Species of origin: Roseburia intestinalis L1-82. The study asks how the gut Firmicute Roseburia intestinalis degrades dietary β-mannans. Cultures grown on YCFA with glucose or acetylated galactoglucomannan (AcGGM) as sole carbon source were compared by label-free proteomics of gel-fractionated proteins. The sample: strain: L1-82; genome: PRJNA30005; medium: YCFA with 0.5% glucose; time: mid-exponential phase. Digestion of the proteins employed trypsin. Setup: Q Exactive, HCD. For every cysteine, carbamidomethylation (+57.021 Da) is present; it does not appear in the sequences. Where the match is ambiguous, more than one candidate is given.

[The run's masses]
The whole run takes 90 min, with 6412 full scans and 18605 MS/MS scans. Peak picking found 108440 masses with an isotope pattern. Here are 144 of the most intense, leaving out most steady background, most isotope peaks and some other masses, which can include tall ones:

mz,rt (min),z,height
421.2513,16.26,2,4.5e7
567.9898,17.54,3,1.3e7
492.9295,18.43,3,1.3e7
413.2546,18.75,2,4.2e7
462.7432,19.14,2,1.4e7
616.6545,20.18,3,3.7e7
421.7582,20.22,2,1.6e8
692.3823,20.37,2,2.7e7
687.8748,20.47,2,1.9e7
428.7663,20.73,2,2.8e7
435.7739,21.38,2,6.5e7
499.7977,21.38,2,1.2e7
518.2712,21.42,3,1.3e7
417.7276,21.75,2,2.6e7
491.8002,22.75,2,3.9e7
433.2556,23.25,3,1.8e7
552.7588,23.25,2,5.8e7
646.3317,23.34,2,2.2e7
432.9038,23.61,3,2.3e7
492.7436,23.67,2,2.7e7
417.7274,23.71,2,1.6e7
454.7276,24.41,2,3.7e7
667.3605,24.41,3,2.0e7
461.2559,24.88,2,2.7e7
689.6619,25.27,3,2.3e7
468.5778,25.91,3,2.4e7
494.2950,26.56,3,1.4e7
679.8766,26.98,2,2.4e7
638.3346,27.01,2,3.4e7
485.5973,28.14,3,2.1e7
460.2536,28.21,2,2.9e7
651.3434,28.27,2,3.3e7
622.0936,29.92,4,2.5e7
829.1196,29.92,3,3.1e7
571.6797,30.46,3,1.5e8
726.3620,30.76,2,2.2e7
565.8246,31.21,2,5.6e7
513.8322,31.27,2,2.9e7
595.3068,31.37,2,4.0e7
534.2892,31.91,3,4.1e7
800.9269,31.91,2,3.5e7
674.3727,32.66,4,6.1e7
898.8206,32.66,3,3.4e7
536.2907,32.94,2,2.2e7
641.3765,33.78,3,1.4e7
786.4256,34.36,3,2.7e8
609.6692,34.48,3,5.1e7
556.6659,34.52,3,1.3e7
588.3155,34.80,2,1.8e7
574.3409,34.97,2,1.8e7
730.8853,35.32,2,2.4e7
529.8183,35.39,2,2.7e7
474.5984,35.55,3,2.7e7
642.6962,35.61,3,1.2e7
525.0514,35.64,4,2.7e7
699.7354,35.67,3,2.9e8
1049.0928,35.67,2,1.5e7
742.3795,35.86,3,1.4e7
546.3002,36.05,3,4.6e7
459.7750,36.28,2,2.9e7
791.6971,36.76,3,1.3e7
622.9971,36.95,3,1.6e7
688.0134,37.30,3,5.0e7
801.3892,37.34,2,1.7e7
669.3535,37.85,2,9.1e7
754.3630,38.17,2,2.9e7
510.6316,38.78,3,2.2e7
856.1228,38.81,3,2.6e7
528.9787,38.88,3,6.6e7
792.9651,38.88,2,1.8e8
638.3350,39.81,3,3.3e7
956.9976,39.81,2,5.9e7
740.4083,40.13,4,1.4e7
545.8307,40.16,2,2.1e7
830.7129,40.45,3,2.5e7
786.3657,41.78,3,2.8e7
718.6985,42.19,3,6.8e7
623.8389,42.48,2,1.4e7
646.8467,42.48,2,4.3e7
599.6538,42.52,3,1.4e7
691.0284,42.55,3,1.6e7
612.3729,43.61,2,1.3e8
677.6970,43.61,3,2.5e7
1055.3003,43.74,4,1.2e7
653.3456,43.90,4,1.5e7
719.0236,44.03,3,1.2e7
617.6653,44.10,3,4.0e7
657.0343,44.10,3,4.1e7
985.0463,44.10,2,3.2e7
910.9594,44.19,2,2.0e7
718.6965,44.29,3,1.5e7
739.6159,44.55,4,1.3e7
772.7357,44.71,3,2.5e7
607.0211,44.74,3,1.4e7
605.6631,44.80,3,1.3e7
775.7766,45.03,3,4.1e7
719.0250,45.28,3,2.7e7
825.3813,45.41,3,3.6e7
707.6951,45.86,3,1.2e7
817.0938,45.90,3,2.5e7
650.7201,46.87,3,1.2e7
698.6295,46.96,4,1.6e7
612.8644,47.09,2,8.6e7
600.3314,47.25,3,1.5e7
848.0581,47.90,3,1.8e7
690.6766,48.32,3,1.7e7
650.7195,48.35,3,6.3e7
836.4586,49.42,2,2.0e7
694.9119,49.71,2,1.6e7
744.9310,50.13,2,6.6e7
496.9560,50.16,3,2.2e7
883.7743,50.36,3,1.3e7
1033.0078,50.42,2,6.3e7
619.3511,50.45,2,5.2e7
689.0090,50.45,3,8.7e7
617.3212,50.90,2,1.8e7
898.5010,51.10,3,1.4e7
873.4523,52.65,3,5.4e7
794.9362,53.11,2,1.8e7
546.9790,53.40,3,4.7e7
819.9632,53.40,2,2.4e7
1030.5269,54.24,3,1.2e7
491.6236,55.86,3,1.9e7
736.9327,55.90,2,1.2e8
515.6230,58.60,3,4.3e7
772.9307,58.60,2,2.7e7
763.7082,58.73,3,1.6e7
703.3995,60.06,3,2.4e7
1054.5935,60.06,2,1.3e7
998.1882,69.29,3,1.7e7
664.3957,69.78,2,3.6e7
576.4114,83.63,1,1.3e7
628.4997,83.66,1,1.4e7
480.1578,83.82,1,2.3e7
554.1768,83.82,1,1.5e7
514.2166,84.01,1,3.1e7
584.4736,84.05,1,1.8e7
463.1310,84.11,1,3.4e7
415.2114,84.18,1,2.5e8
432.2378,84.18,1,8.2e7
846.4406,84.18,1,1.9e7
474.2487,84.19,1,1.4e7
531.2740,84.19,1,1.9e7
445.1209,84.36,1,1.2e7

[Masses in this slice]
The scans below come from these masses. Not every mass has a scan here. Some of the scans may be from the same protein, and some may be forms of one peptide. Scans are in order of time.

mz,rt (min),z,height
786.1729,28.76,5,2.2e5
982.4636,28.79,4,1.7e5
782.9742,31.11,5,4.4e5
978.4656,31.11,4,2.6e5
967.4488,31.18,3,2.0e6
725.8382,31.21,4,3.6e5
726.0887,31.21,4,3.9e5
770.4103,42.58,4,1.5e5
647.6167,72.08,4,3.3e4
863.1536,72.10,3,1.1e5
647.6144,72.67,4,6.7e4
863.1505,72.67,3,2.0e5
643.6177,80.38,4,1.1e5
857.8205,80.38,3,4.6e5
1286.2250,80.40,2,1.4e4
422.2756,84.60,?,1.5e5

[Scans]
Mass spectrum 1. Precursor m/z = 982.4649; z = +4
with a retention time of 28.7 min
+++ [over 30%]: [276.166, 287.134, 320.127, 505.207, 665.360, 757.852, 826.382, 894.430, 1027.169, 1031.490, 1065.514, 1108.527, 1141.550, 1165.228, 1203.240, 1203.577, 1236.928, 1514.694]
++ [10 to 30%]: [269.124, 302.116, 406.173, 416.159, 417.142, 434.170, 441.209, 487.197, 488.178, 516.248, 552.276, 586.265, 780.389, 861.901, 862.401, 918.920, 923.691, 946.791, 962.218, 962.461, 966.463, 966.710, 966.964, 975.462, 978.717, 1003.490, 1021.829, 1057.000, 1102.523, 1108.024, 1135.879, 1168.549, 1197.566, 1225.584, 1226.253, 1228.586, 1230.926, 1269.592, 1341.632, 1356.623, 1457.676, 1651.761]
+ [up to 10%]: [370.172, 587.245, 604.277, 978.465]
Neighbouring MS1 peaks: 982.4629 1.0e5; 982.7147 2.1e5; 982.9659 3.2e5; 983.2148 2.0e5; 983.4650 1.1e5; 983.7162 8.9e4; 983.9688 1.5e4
Peptide candidates:
#1 AM[+15.9949]TNAVEDAGIRPEEITYINAHGTSTHHNDLFETR 0.99
Source protein: 3-oxoacyl-[acyl-carrier-protein] synthase 2 (fabF, A0AAQ2Z629)
Annotated peaks:
| m/z | ion |
|---|---|
| 1236.928 | y33+++ |
| 276.166 | y2 |
| 1108.527 | y29+++ |
| 1203.577 | y32+++ M+1 |
| 1141.550 | y30+++ |
| 665.360 | y5 |
| 505.207 | b5 |
| 1027.169 | y27+++ |
| 1514.694 | y13 |
| 1031.490 | y8 |
| 1165.228 | y31+++ |
| 757.852 | y13++ |
| 826.382 | y14++ |
| 1065.514 | y28+++ |
| 320.127 | b3 |
| 894.430 | y7 |
| 287.134 | int. TNA |
| 1203.240 | y32+++ |
| 1168.549 | y9 |
| 441.209 | b5-CH4SO |
| 918.920 | y16++ |
| 434.170 | b4 |
| 1269.592 | y10 |
| 862.401 | y22+++ |
| 1651.761 | y14 |
| 1356.623 | y11 |
| 416.159 | b4-H2O |
| 1341.632 | y23++ |
| 966.964 | y17-H2O++ M+1 |
| 861.901 | y15++ |
| 1003.490 | y26+++ |
| 487.197 | b5-H2O |
| 488.178 | b5-NH3 |
| 552.276 | y4 |
| 780.389 | y6 |
| 946.791 | y24+++ |
| 1457.676 | y12 |
| 302.116 | b3-H2O |
| 269.124 | int. TNA-H2O |
| 516.248 | y8++ |
| 1057.000 | y18++ |
| 966.463 | y17-H2O++ |
| 975.462 | y17++ |
| 417.142 | b4-NH3 |
| 586.265 | b6-H2O |
| 1228.586 | y21++ |
| 406.173 | a4 |
| 587.245 | b6-NH3 |
| 604.277 | b6 |
| 370.172 | b4-CH4SO |

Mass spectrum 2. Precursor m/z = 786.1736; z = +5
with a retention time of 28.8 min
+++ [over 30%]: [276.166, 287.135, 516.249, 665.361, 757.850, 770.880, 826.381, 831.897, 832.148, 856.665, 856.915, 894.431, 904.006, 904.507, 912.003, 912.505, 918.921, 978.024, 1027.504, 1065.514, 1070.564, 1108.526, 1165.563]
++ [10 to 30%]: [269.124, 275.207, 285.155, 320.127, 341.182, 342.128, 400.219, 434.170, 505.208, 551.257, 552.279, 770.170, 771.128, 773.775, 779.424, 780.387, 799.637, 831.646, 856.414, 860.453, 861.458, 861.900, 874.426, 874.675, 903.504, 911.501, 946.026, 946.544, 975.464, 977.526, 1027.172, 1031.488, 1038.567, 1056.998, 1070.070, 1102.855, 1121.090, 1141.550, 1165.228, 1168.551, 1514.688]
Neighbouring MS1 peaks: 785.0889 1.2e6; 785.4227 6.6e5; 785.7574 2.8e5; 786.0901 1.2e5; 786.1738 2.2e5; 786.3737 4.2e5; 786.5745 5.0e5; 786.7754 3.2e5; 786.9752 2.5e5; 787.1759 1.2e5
Same neutral mass as scan 1, in a different charge state and at about the same time. The peaks in common include scan 1's y16++, y17++, y18++, y27+++, y28+++, y29+++, y30+++ and y31+++.
Peptide candidates:
#1 AM[+15.9949]TNAVEDAGIRPEEITYINAHGTSTHHNDLFETR 0.99
Source protein: 3-oxoacyl-[acyl-carrier-protein] synthase 2 (fabF, A0AAQ2Z629)
Annotated peaks:
| m/z | ion |
|---|---|
| 287.135 | int. TNA |
| 276.166 | y2 |
| 1108.526 | y29+++ |
| 516.249 | y8++ |
| 894.431 | y7 |
| 826.381 | y14++ |
| 1165.563 | y31+++ M+1 |
| 918.921 | y16++ |
| 757.850 | y13++ |
| 665.361 | y5 |
| 1027.504 | y27+++ M+1 |
| 1065.514 | y28+++ |
| 780.387 | y6 |
| 505.208 | b5 |
| 1031.488 | y8 |
| 551.257 | y14+++ |
| 320.127 | b3 |
| 1141.550 | y30+++ |
| 975.464 | y17++ |
| 1165.228 | y31+++ |
| 861.900 | y15++ |
| 269.124 | int. TNA-H2O |
| 434.170 | b4 |
| 1168.551 | y9 |
| 1027.172 | y27+++ |
| 552.279 | y4 |
| 1514.688 | y13 |
| 285.155 | int. NAV |
| 1056.998 | y18++ |

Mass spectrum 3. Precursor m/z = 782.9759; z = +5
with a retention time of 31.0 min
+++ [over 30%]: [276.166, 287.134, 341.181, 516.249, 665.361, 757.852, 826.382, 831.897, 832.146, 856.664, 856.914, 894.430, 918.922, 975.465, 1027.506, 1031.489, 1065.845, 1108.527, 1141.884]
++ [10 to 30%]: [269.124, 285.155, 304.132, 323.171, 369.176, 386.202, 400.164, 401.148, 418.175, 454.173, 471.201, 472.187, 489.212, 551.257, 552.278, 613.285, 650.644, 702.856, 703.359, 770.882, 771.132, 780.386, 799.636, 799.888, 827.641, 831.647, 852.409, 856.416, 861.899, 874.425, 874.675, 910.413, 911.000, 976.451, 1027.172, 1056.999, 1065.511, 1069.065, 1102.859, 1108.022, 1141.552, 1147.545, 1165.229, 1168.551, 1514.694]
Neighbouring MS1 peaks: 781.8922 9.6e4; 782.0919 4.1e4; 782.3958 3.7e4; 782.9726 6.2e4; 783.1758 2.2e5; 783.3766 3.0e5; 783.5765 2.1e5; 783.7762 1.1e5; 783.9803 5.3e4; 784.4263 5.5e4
Against scan 1, the neutral mass is about 15.99 Da lighter. Recurring here: that scan's y16++, y17++, y18++, y27+++, y28+++, y29+++, y30+++ and y31+++. Shifted by that mass: scan 1's b3 to 304.132, b4 to 418.175, b5 to 489.212.
Peptide candidates:
#1 AMTNAVEDAGIRPEEITYINAHGTSTHHNDLFETR 0.99
Source protein: 3-oxoacyl-[acyl-carrier-protein] synthase 2 (fabF, A0AAQ2Z629)
Annotated peaks:
| m/z | ion |
|---|---|
| 276.166 | y2 |
| 287.134 | int. TNA |
| 516.249 | y8++ |
| 826.382 | y14++ |
| 894.430 | y7 |
| 918.922 | y16++ |
| 1108.527 | y29+++ |
| 757.852 | y13++ |
| 1065.845 | y28+++ M+1 |
| 1141.884 | y30+++ M+1 |
| 665.361 | y5 |
| 1027.506 | y27+++ M+1 |
| 975.465 | y17++ |
| 1031.489 | y8 |
| 551.257 | y14+++ |
| 780.386 | y6 |
| 861.899 | y15++ |
| 489.212 | b5 |
| 304.132 | b3 |
| 1065.511 | y28+++ |
| 285.155 | int. NAV |
| 1056.999 | y18++ |
| 1027.172 | y27+++ |
| 1141.552 | y30+++ |
| 910.413 | y16-NH3++ |
| 1168.551 | y9 |
| 401.148 | b4-NH3 |
| 1165.229 | y31+++ |
| 650.644 | y17+++ |
| 552.278 | y4 |
| 852.409 | b24+++ |
| 1514.694 | y13 |
| 472.187 | b5-NH3 |
| 471.201 | b5-H2O |
| 418.175 | b4 |
| 269.124 | int. TNA-H2O |
| 386.202 | int. TNAV |
| 400.164 | b4-H2O |

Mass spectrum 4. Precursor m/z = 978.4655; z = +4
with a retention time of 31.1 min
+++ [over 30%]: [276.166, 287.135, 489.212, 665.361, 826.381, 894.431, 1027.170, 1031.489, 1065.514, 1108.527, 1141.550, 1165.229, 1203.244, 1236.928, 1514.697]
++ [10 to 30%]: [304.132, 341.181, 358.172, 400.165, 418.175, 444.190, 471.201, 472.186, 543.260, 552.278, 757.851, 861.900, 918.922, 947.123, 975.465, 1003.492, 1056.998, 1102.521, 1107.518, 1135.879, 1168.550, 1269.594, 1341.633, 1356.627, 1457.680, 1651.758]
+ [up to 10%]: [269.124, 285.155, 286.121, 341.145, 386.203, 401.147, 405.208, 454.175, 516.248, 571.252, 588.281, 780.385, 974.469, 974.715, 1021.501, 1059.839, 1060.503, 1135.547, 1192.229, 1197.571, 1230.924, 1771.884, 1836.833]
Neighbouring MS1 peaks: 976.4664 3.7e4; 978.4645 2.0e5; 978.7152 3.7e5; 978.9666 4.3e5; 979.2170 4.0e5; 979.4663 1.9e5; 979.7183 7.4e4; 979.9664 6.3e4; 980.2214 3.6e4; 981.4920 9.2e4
Same neutral mass as scan 3, at another charge and at about the same time. Recurring here: that scan's y16++, y17++, y18++, y27+++, y28+++, y29+++, y30+++ and y31+++.
Peptide candidates:
#1 AMTNAVEDAGIRPEEITYINAHGTSTHHNDLFETR 0.99
Source protein: 3-oxoacyl-[acyl-carrier-protein] synthase 2 (fabF, A0AAQ2Z629)
Annotated peaks:
| m/z | ion |
|---|---|
| 1108.527 | y29+++ |
| 1141.550 | y30+++ |
| 276.166 | y2 |
| 287.135 | int. TNA |
| 1236.928 | y33+++ |
| 1165.229 | y31+++ |
| 665.361 | y5 |
| 489.212 | b5 |
| 1027.170 | y27+++ |
| 826.381 | y14++ |
| 1031.489 | y8 |
| 1203.244 | y32+++ |
| 1065.514 | y28+++ |
| 1514.697 | y13 |
| 894.431 | y7 |
| 918.922 | y16++ |
| 1168.550 | y9 |
| 757.851 | y13++ |
| 304.132 | b3 |
| 472.186 | b5-NH3 |
| 1003.492 | y26+++ |
| 861.900 | y15++ |
| 418.175 | b4 |
| 975.465 | y17++ |
| 471.201 | b5-H2O |
| 400.165 | b4-H2O |
| 1356.627 | y11 |
| 1341.633 | y23++ |
| 552.278 | y4 |
| 1651.758 | y14 |
| 1107.518 | y19++ |
| 1269.594 | y10 |
| 1457.680 | y12 |
| 1056.998 | y18++ |
| 386.203 | int. TNAV |
| 401.147 | b4-NH3 |
| 286.121 | b3-H2O |
| 269.124 | int. TNA-H2O |
| 516.248 | y8++ |
| 285.155 | int. NAV |
| 405.208 | y3 |
| 1836.833 | y16 |
| 571.252 | b6-NH3 |
| 780.385 | y6 |
| 588.281 | b6 |

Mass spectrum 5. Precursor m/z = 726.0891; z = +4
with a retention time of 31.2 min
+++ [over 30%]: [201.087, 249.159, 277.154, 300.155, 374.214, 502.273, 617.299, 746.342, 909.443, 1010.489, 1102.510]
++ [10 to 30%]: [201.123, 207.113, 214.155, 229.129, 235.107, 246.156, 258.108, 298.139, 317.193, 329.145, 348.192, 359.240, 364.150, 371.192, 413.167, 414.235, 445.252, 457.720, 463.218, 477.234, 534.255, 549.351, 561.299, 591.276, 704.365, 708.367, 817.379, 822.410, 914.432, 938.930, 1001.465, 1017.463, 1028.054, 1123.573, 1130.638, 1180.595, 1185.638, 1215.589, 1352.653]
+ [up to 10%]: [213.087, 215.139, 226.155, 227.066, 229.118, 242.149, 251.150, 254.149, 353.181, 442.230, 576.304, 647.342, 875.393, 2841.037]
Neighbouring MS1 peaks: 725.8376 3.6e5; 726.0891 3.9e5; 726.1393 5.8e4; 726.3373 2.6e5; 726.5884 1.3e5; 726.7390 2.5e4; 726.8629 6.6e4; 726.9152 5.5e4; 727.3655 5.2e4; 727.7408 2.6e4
Peptide candidates:
#1 IYAEVAGYGTSSDAYHITSPAEDGAGAAR at M+1 0.99
Source protein: 3-oxoacyl-[acyl-carrier-protein] synthase 2 (fabF, A0AAQ2Z629)
Annotated peaks:
| m/z | ion |
|---|---|
| 374.214 | y4 |
| 502.273 | y6 |
| 249.159 | a2 |
| 617.299 | y7 |
| 277.154 | b2 |
| 746.342 | y8 |
| 1102.510 | y12 |
| 300.155 | int. AEV |
| 201.087 | int. AE |
| 445.252 | y5 |
| 364.150 | int. YAE |
| 246.156 | y2 |
| 348.192 | b3 |
| 914.432 | y10 |
| 477.234 | b4 |
| 235.107 | int. YA |
| 371.192 | int. AEVA |
| 457.720 | y10++ |
| 1215.589 | y13 |
| 413.167 | int. PAED |
| 298.139 | int. PAE |
| 201.123 | int. EV-CO |
| 317.193 | y3 |
| 463.218 | int. YAEV |
| 1001.465 | y11 |
| 704.365 | b7 |
| 817.379 | y9 |
| 1352.653 | y14 |
| 207.113 | int. YA-CO |
| 1017.463 | y21++ |
| 229.129 | y2-NH3 |
| 229.118 | int. EV |
| 875.393 | y27+++ |
| 215.139 | int. IT |
| 576.304 | b5 |
| 251.150 | int. HI |
| 647.342 | b6 |

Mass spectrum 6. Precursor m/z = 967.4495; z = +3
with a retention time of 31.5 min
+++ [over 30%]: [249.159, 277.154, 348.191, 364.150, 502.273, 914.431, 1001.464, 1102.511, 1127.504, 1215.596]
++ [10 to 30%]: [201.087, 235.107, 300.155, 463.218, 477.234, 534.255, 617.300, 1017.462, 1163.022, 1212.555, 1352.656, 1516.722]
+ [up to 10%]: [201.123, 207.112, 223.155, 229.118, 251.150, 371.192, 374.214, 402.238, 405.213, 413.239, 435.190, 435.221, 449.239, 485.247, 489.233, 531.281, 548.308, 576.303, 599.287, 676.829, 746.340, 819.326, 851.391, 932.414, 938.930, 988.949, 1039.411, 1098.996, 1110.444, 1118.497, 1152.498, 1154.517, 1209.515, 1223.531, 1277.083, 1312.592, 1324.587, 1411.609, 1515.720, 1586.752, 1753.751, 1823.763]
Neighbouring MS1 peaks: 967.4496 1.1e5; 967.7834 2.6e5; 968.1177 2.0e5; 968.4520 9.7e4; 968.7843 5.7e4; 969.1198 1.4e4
Peptide candidates:
#1 IYAEVAGYGTSSDAYHITSPAEDGAGAAR 0.99
Source protein: 3-oxoacyl-[acyl-carrier-protein] synthase 2 (fabF, A0AAQ2Z629)
Annotated peaks:
| m/z | ion |
|---|---|
| 502.273 | y6 |
| 249.159 | a2 |
| 1102.511 | y12 |
| 277.154 | b2 |
| 914.431 | y10 |
| 348.191 | b3 |
| 1215.596 | y13 |
| 364.150 | int. YAE |
| 1001.464 | y11 |
| 1127.504 | y23++ |
| 1352.656 | y14 |
| 1163.022 | y24++ |
| 617.300 | y7 |
| 300.155 | int. AEV |
| 477.234 | b4 |
| 201.087 | int. AE |
| 463.218 | int. YAEV |
| 1017.462 | y21++ |
| 235.107 | int. YA |
| 1212.555 | y25++ |
| 1516.722 | y15 M+1 |
| 1515.720 | y15 |
| 207.112 | int. YA-CO |
| 449.239 | a4 |
| 371.192 | int. AEVA |
| 576.303 | b5 |
| 548.308 | a5 |
| 1312.592 | y27++ |
| 1154.517 | y24-NH3++ |
| 1098.996 | y22++ |
| 988.949 | y20++ |
| 229.118 | int. EV |
| 1586.752 | y16 |
| 599.287 | y7-H2O |
| 746.340 | y8 |
| 374.214 | y4 |
| 1277.083 | y26++ |
| 676.829 | y14++ |
| 251.150 | int. HI |
| 201.123 | int. EV-CO |
| 485.247 | y6-NH3 |
| 851.391 | y17++ |
| 223.155 | int. HI-CO |
| 1118.497 | y23-H2O++ |

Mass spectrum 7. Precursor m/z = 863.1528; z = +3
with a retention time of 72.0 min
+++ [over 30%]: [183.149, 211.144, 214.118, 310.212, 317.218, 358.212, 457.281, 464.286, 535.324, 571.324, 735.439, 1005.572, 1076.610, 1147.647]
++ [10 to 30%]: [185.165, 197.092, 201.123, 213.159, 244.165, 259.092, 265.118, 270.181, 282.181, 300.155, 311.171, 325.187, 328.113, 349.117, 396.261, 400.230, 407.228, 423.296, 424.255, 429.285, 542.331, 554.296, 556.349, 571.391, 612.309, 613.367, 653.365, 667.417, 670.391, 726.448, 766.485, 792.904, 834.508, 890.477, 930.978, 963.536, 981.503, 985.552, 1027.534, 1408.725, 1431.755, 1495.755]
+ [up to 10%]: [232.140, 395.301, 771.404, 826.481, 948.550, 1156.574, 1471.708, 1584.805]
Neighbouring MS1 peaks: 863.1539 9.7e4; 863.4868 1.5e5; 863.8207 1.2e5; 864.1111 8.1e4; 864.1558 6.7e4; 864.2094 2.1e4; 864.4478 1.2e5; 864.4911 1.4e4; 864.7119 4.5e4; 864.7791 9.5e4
Peptide candidates:
#1 VNPLFVPLVISNM[+15.9949]AAGNVSIAFGLK 0.99
Source protein: 3-oxoacyl-[acyl-carrier-protein] synthase 2 (fabF, A0AAQ2Z629)
Annotated peaks:
| m/z | ion |
|---|---|
| 358.212 | int. PLF |
| 310.212 | int. VPL |
| 1005.572 | y10 |
| 214.118 | b2 |
| 457.281 | int. PLFV |
| 1076.610 | y11 |
| 535.324 | y5 |
| 735.439 | y7 |
| 571.324 | b5 |
| 464.286 | y4 |
| 1147.647 | y12 |
| 317.218 | y3 |
| 670.391 | b6 |
| 554.296 | b5-NH3 |
| 311.171 | b3 |
| 424.255 | b4 |
| 423.296 | int. PLVI |
| 1495.755 | y15 |
| 396.261 | a4 |
| 325.187 | int. NPL |
| 653.365 | b6-NH3 |
| 407.228 | b4-NH3 |
| 349.117 | int. SNM[+15.9949] |
| 667.417 | int. PLFVPL |
| 197.092 | b2-NH3 |
| 834.508 | y8 |
| 1431.755 | y15-CH4SO |
| 1408.725 | y14 |
| 948.550 | y9 |
Further peaks fit a co-eluting peptide: AVEESLTYILDSLEHGM[+15.9949]DILLGR, charge 3, m/z 864.11; its peaks: y2 232.140, b3 300.155, y5 571.391, y8 890.477, y9 1027.534, y10 1156.574, y14 1584.805

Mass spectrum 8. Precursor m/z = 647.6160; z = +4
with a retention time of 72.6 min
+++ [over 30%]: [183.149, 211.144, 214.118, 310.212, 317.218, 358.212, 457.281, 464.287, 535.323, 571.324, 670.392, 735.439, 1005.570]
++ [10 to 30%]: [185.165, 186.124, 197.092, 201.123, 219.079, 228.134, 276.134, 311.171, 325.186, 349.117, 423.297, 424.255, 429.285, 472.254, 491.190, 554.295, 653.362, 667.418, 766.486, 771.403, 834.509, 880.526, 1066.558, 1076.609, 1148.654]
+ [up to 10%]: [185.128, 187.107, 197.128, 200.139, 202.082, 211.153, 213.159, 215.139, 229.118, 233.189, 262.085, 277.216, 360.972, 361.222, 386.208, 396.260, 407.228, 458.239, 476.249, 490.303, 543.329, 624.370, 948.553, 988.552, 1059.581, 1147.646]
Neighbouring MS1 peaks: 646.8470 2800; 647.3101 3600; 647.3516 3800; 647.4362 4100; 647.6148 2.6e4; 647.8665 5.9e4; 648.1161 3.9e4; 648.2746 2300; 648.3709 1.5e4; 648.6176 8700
The same neutral mass as scan 7, in a different charge state. Shared peaks include scan 7's y4, y5, y7, y8, y9, y10, y11 and y12.
Peptide candidates:
#1 VNPLFVPLVISNM[+15.9949]AAGNVSIAFGLK 0.99
Source protein: 3-oxoacyl-[acyl-carrier-protein] synthase 2 (fabF, A0AAQ2Z629)
Annotated peaks:
| m/z | ion |
|---|---|
| 735.439 | y7 |
| 211.144 | int. PL |
| 358.212 | int. PLF |
| 535.323 | y5 |
| 1005.570 | y10 |
| 670.392 | b6 |
| 457.281 | int. PLFV |
| 214.118 | b2 |
| 571.324 | b5 |
| 464.287 | y4 |
| 183.149 | int. PL-CO |
| 310.212 | int. VPL |
| 317.218 | y3 |
| 834.509 | y8 |
| 197.092 | b2-NH3 |
| 554.295 | b5-NH3 |
| 1076.609 | y11 |
| 667.418 | int. PLFVPL |
| 880.526 | b8 |
| 201.123 | int. IS |
| 325.186 | int. NPL |
| 186.124 | a2 |
| 424.255 | b4 |
| 653.362 | b6-NH3 |
| 423.297 | int. PLVI |
| 185.165 | int. LV-CO |
| 311.171 | b3 |
| 219.079 | int. M[+15.9949]A |
| 276.134 | int. AFG |
| 472.254 | int. NPLF |
| 349.117 | int. SNM[+15.9949] |
| 262.085 | int. NM[+15.9949] |
| 396.260 | a4 |
| 948.553 | y9 |
| 624.370 | int. PLVISN |
| 1147.646 | y12 |
| 988.552 | y10-NH3 |
| 202.082 | int. SN |
| 197.128 | int. VP |
| 187.107 | int. VS |
| 213.159 | int. LV |
| 185.128 | int. IA |
| 407.228 | b4-NH3 |
| 1059.581 | y11-NH3 |
| 543.329 | a5 |

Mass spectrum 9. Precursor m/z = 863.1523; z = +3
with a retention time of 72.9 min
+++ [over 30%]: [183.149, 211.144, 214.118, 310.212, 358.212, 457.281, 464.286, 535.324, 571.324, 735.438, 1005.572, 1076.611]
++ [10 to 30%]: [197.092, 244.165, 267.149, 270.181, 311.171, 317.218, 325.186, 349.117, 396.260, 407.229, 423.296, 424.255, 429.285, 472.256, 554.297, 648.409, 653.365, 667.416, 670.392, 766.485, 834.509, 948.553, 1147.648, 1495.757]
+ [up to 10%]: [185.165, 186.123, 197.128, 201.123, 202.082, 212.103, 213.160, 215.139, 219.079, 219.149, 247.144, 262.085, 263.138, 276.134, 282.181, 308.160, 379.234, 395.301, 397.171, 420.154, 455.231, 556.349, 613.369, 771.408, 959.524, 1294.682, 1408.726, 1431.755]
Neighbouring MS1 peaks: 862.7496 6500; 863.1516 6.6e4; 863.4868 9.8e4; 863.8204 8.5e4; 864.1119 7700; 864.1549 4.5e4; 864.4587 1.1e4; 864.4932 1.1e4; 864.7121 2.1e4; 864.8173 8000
Same neutral mass as scan 8, in a different charge state and at about the same time. The peaks in common include that scan's y4, y5, y7, y8, y9, y10, y11 and y12.
Peptide candidates:
#1 VNPLFVPLVISNM[+15.9949]AAGNVSIAFGLK 0.99
Source protein: 3-oxoacyl-[acyl-carrier-protein] synthase 2 (fabF, A0AAQ2Z629)
Annotated peaks:
| m/z | ion |
|---|---|
| 211.144 | int. PL |
| 358.212 | int. PLF |
| 310.212 | int. VPL |
| 214.118 | b2 |
| 1005.572 | y10 |
| 183.149 | int. PL-CO |
| 457.281 | int. PLFV |
| 1076.611 | y11 |
| 535.324 | y5 |
| 735.438 | y7 |
| 571.324 | b5 |
| 464.286 | y4 |
| 1147.648 | y12 |
| 317.218 | y3 |
| 311.171 | b3 |
| 554.297 | b5-NH3 |
| 670.392 | b6 |
| 423.296 | int. PLVI |
| 424.255 | b4 |
| 325.186 | int. NPL |
| 653.365 | b6-NH3 |
| 1495.757 | y15 |
| 472.256 | int. NPLF |
| 407.229 | b4-NH3 |
| 349.117 | int. SNM[+15.9949] |
| 396.260 | a4 |
| 834.509 | y8 |
| 197.092 | b2-NH3 |
| 948.553 | y9 |
| 648.409 | y6 |
| 667.416 | int. PLFVPL |
| 212.103 | int. NP |
| 219.079 | int. M[+15.9949]A |
| 201.123 | int. IS |
| 262.085 | int. NM[+15.9949] |
| 959.524 | y19++ |
| 197.128 | int. VP |
| 1431.755 | y15-CH4SO |
| 219.149 | int. FV-CO |
| 186.123 | a2 |
| 213.160 | int. LV |
| 420.154 | int. SNM[+15.9949]A |
| 247.144 | int. FV |
| 185.165 | int. LV-CO |
| 1408.726 | y14 |
| 1294.682 | y13 |
| 276.134 | int. AFG |
| 202.082 | int. SN |

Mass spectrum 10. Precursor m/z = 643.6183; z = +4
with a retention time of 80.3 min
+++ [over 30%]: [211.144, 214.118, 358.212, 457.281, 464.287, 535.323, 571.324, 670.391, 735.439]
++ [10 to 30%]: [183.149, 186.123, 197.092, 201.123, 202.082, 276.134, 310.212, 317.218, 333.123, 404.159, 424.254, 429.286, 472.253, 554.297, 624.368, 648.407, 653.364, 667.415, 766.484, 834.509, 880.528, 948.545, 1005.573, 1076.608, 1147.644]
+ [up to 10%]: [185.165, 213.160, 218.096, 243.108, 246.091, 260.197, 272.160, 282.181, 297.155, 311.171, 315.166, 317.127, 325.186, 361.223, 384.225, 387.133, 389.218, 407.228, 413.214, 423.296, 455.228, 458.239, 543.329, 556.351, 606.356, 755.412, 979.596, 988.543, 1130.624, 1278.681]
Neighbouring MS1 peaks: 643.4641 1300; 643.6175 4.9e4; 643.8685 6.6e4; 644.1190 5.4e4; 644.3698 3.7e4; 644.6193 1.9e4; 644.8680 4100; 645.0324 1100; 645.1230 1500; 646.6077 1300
Compared with scan 8, this peptide measures about 15.99 Da lighter. The peaks in common include scan 8's y4, y5, y7, y8, y9, y10, y11 and y12.
Peptide candidates:
#1 VNPLFVPLVISNMAAGNVSIAFGLK 0.99
Source protein: 3-oxoacyl-[acyl-carrier-protein] synthase 2 (fabF, A0AAQ2Z629)
Annotated peaks:
| m/z | ion |
|---|---|
| 735.439 | y7 |
| 535.323 | y5 |
| 670.391 | b6 |
| 211.144 | int. PL |
| 214.118 | b2 |
| 358.212 | int. PLF |
| 464.287 | y4 |
| 457.281 | int. PLFV |
| 571.324 | b5 |
| 1076.608 | y11 |
| 648.407 | y6 |
| 1005.573 | y10 |
| 317.218 | y3 |
| 183.149 | int. PL-CO |
| 1147.644 | y12 |
| 202.082 | int. SN |
| 310.212 | int. VPL |
| 554.297 | b5-NH3 |
| 667.415 | int. PLFVPL |
| 197.092 | b2-NH3 |
| 653.364 | b6-NH3 |
| 186.123 | a2 |
| 834.509 | y8 |
| 880.528 | b8 |
| 333.123 | int. SNM |
| 276.134 | int. AFG |
| 424.254 | b4 |
| 948.545 | y9 |
| 404.159 | int. SNMA |
| 472.253 | int. NPLF |
| 624.368 | int. PLVISN |
| 201.123 | int. IS |
| 325.186 | int. NPL |
| 315.166 | int. ISN |
| 389.218 | int. IAFG |
| 311.171 | b3 |
| 297.155 | int. ISN-H2O |
| 423.296 | int. PLVI |
| 979.596 | b9 |
| 243.108 | int. AGN |
| 246.091 | int. NM |
| 543.329 | a5 |
| 407.228 | b4-NH3 |
| 317.127 | int. NMA |
| 218.096 | int. NM-CO |
| 260.197 | y2 |
| 1278.681 | y13 |
| 185.165 | int. LV-CO |
| 988.543 | y10-NH3 |
| 1130.624 | y12-NH3 |
| 272.160 | int. SIA |
| 213.160 | int. LV |

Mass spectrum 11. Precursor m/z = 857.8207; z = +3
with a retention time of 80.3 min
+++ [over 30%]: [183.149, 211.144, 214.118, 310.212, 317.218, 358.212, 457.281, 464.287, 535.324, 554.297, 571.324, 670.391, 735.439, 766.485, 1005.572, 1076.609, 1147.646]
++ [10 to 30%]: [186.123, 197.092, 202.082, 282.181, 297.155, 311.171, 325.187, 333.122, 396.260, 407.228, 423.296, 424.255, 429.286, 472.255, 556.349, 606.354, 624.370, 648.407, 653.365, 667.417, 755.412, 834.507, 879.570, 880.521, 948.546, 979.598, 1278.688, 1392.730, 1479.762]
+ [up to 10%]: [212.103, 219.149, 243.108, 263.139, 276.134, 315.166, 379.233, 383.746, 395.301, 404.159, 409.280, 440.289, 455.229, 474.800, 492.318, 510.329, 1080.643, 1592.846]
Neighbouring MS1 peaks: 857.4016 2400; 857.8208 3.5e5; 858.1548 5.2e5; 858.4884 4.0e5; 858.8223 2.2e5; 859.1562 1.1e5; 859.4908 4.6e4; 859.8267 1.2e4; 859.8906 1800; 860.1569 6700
The same neutral mass as scan 10, in a different charge state and at about the same time. Recurring here: scan 10's y6, y7, y8, y9, y10, y11, y12 and y13.
Peptide candidates:
#1 VNPLFVPLVISNMAAGNVSIAFGLK 0.99
Source protein: 3-oxoacyl-[acyl-carrier-protein] synthase 2 (fabF, A0AAQ2Z629)
Annotated peaks:
| m/z | ion |
|---|---|
| 211.144 | int. PL |
| 1005.572 | y10 |
| 214.118 | b2 |
| 358.212 | int. PLF |
| 1076.609 | y11 |
| 1147.646 | y12 |
| 735.439 | y7 |
| 310.212 | int. VPL |
| 535.324 | y5 |
| 457.281 | int. PLFV |
| 183.149 | int. PL-CO |
| 670.391 | b6 |
| 571.324 | b5 |
| 464.287 | y4 |
| 554.297 | b5-NH3 |
| 317.218 | y3 |
| 424.255 | b4 |
| 311.171 | b3 |
| 423.296 | int. PLVI |
| 1479.762 | y15 |
| 667.417 | int. PLFVPL |
| 653.365 | b6-NH3 |
| 834.507 | y8 |
| 197.092 | b2-NH3 |
| 325.187 | int. NPL |
| 948.546 | y9 |
| 979.598 | b9 |
| 648.407 | y6 |
| 472.255 | int. NPLF |
| 202.082 | int. SN |
| 1278.688 | y13 |
| 396.260 | a4 |
| 880.521 | b8 |
| 407.228 | b4-NH3 |
| 1392.730 | y14 |
| 333.122 | int. SNM |
| 186.123 | a2 |
| 297.155 | int. ISN-H2O |
| 624.370 | int. PLVISN |
| 1592.846 | y16 |
| 315.166 | int. ISN |
| 510.329 | int. PLVIS |
| 409.280 | int. VPLV |
| 276.134 | int. AFG |
| 212.103 | int. NP |
| 404.159 | int. SNMA |
| 243.108 | int. AGN |

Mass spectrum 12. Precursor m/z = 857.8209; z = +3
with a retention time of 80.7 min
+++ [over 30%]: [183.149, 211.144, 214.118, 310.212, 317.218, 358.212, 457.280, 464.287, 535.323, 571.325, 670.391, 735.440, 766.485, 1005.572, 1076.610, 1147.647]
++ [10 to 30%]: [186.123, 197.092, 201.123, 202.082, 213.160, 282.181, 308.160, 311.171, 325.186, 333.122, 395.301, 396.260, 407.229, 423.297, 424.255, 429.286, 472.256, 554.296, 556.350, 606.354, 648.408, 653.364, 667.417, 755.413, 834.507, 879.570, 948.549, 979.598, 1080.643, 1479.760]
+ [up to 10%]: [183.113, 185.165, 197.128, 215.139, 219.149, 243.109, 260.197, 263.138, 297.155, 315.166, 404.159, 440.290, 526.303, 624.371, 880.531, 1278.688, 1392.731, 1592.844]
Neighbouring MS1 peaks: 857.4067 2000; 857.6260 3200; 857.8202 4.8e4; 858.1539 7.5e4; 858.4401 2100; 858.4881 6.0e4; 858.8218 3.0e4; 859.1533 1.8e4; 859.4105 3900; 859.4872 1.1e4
Same precursor as scan 11 and at about the same time. Recurring here: scan 11's y9, y10, y11, y12, y13, y14, y15 and y16.
Peptide candidates:
#1 VNPLFVPLVISNMAAGNVSIAFGLK 0.99
Source protein: 3-oxoacyl-[acyl-carrier-protein] synthase 2 (fabF, A0AAQ2Z629)
Annotated peaks:
| m/z | ion |
|---|---|
| 211.144 | int. PL |
| 214.118 | b2 |
| 1005.572 | y10 |
| 358.212 | int. PLF |
| 1076.610 | y11 |
| 735.440 | y7 |
| 457.280 | int. PLFV |
| 1147.647 | y12 |
| 535.323 | y5 |
| 310.212 | int. VPL |
| 183.149 | int. PL-CO |
| 571.325 | b5 |
| 464.287 | y4 |
| 670.391 | b6 |
| 317.218 | y3 |
| 554.296 | b5-NH3 |
| 423.297 | int. PLVI |
| 424.255 | b4 |
| 311.171 | b3 |
| 197.092 | b2-NH3 |
| 653.364 | b6-NH3 |
| 325.186 | int. NPL |
| 979.598 | b9 |
| 948.549 | y9 |
| 407.229 | b4-NH3 |
| 472.256 | int. NPLF |
| 667.417 | int. PLFVPL |
| 1479.760 | y15 |
| 834.507 | y8 |
| 648.408 | y6 |
| 186.123 | a2 |
| 396.260 | a4 |
| 202.082 | int. SN |
| 333.122 | int. SNM |
| 213.160 | int. LV |
| 201.123 | int. IS |
| 1278.688 | y13 |
| 404.159 | int. SNMA |
| 297.155 | int. ISN-H2O |
| 880.531 | b8 |
| 1592.844 | y16 |
| 315.166 | int. ISN |
| 197.128 | int. VP |
| 260.197 | y2 |
| 624.371 | int. PLVISN |
| 1392.731 | y14 |
| 183.113 | int. IS-H2O |
| 243.109 | int. AGN |
| 185.165 | int. LV-CO |

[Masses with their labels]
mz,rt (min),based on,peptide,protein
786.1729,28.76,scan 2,AM[+15.9949]TNAVEDAGIRPEEITYINAHGTSTHHNDLFETR,fabF
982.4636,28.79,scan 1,AM[+15.9949]TNAVEDAGIRPEEITYINAHGTSTHHNDLFETR,fabF
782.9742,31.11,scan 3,AMTNAVEDAGIRPEEITYINAHGTSTHHNDLFETR,fabF
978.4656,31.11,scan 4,AMTNAVEDAGIRPEEITYINAHGTSTHHNDLFETR,fabF
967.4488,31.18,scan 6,IYAEVAGYGTSSDAYHITSPAEDGAGAAR,fabF
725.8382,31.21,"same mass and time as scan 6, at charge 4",IYAEVAGYGTSSDAYHITSPAEDGAGAAR,fabF
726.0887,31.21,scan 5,IYAEVAGYGTSSDAYHITSPAEDGAGAAR at M+1,fabF
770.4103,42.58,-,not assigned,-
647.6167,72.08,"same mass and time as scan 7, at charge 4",VNPLFVPLVISNM[+15.9949]AAGNVSIAFGLK,fabF
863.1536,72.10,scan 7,VNPLFVPLVISNM[+15.9949]AAGNVSIAFGLK,fabF
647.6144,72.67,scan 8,VNPLFVPLVISNM[+15.9949]AAGNVSIAFGLK,fabF
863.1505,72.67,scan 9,VNPLFVPLVISNM[+15.9949]AAGNVSIAFGLK,fabF
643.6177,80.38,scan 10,VNPLFVPLVISNMAAGNVSIAFGLK,fabF
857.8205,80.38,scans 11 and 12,VNPLFVPLVISNMAAGNVSIAFGLK,fabF
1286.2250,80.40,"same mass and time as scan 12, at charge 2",VNPLFVPLVISNMAAGNVSIAFGLK,fabF
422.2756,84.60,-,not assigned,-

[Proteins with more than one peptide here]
- Scans 1, 2, 3, 4, 5, 6, 7, 8, 9, 10, 11 and 12: 3 peptides of 3-oxoacyl-[acyl-carrier-protein] synthase 2 (fabF, A0AAQ2Z629). These scans cover residues 129-153 and 252-315 of its 411 residues.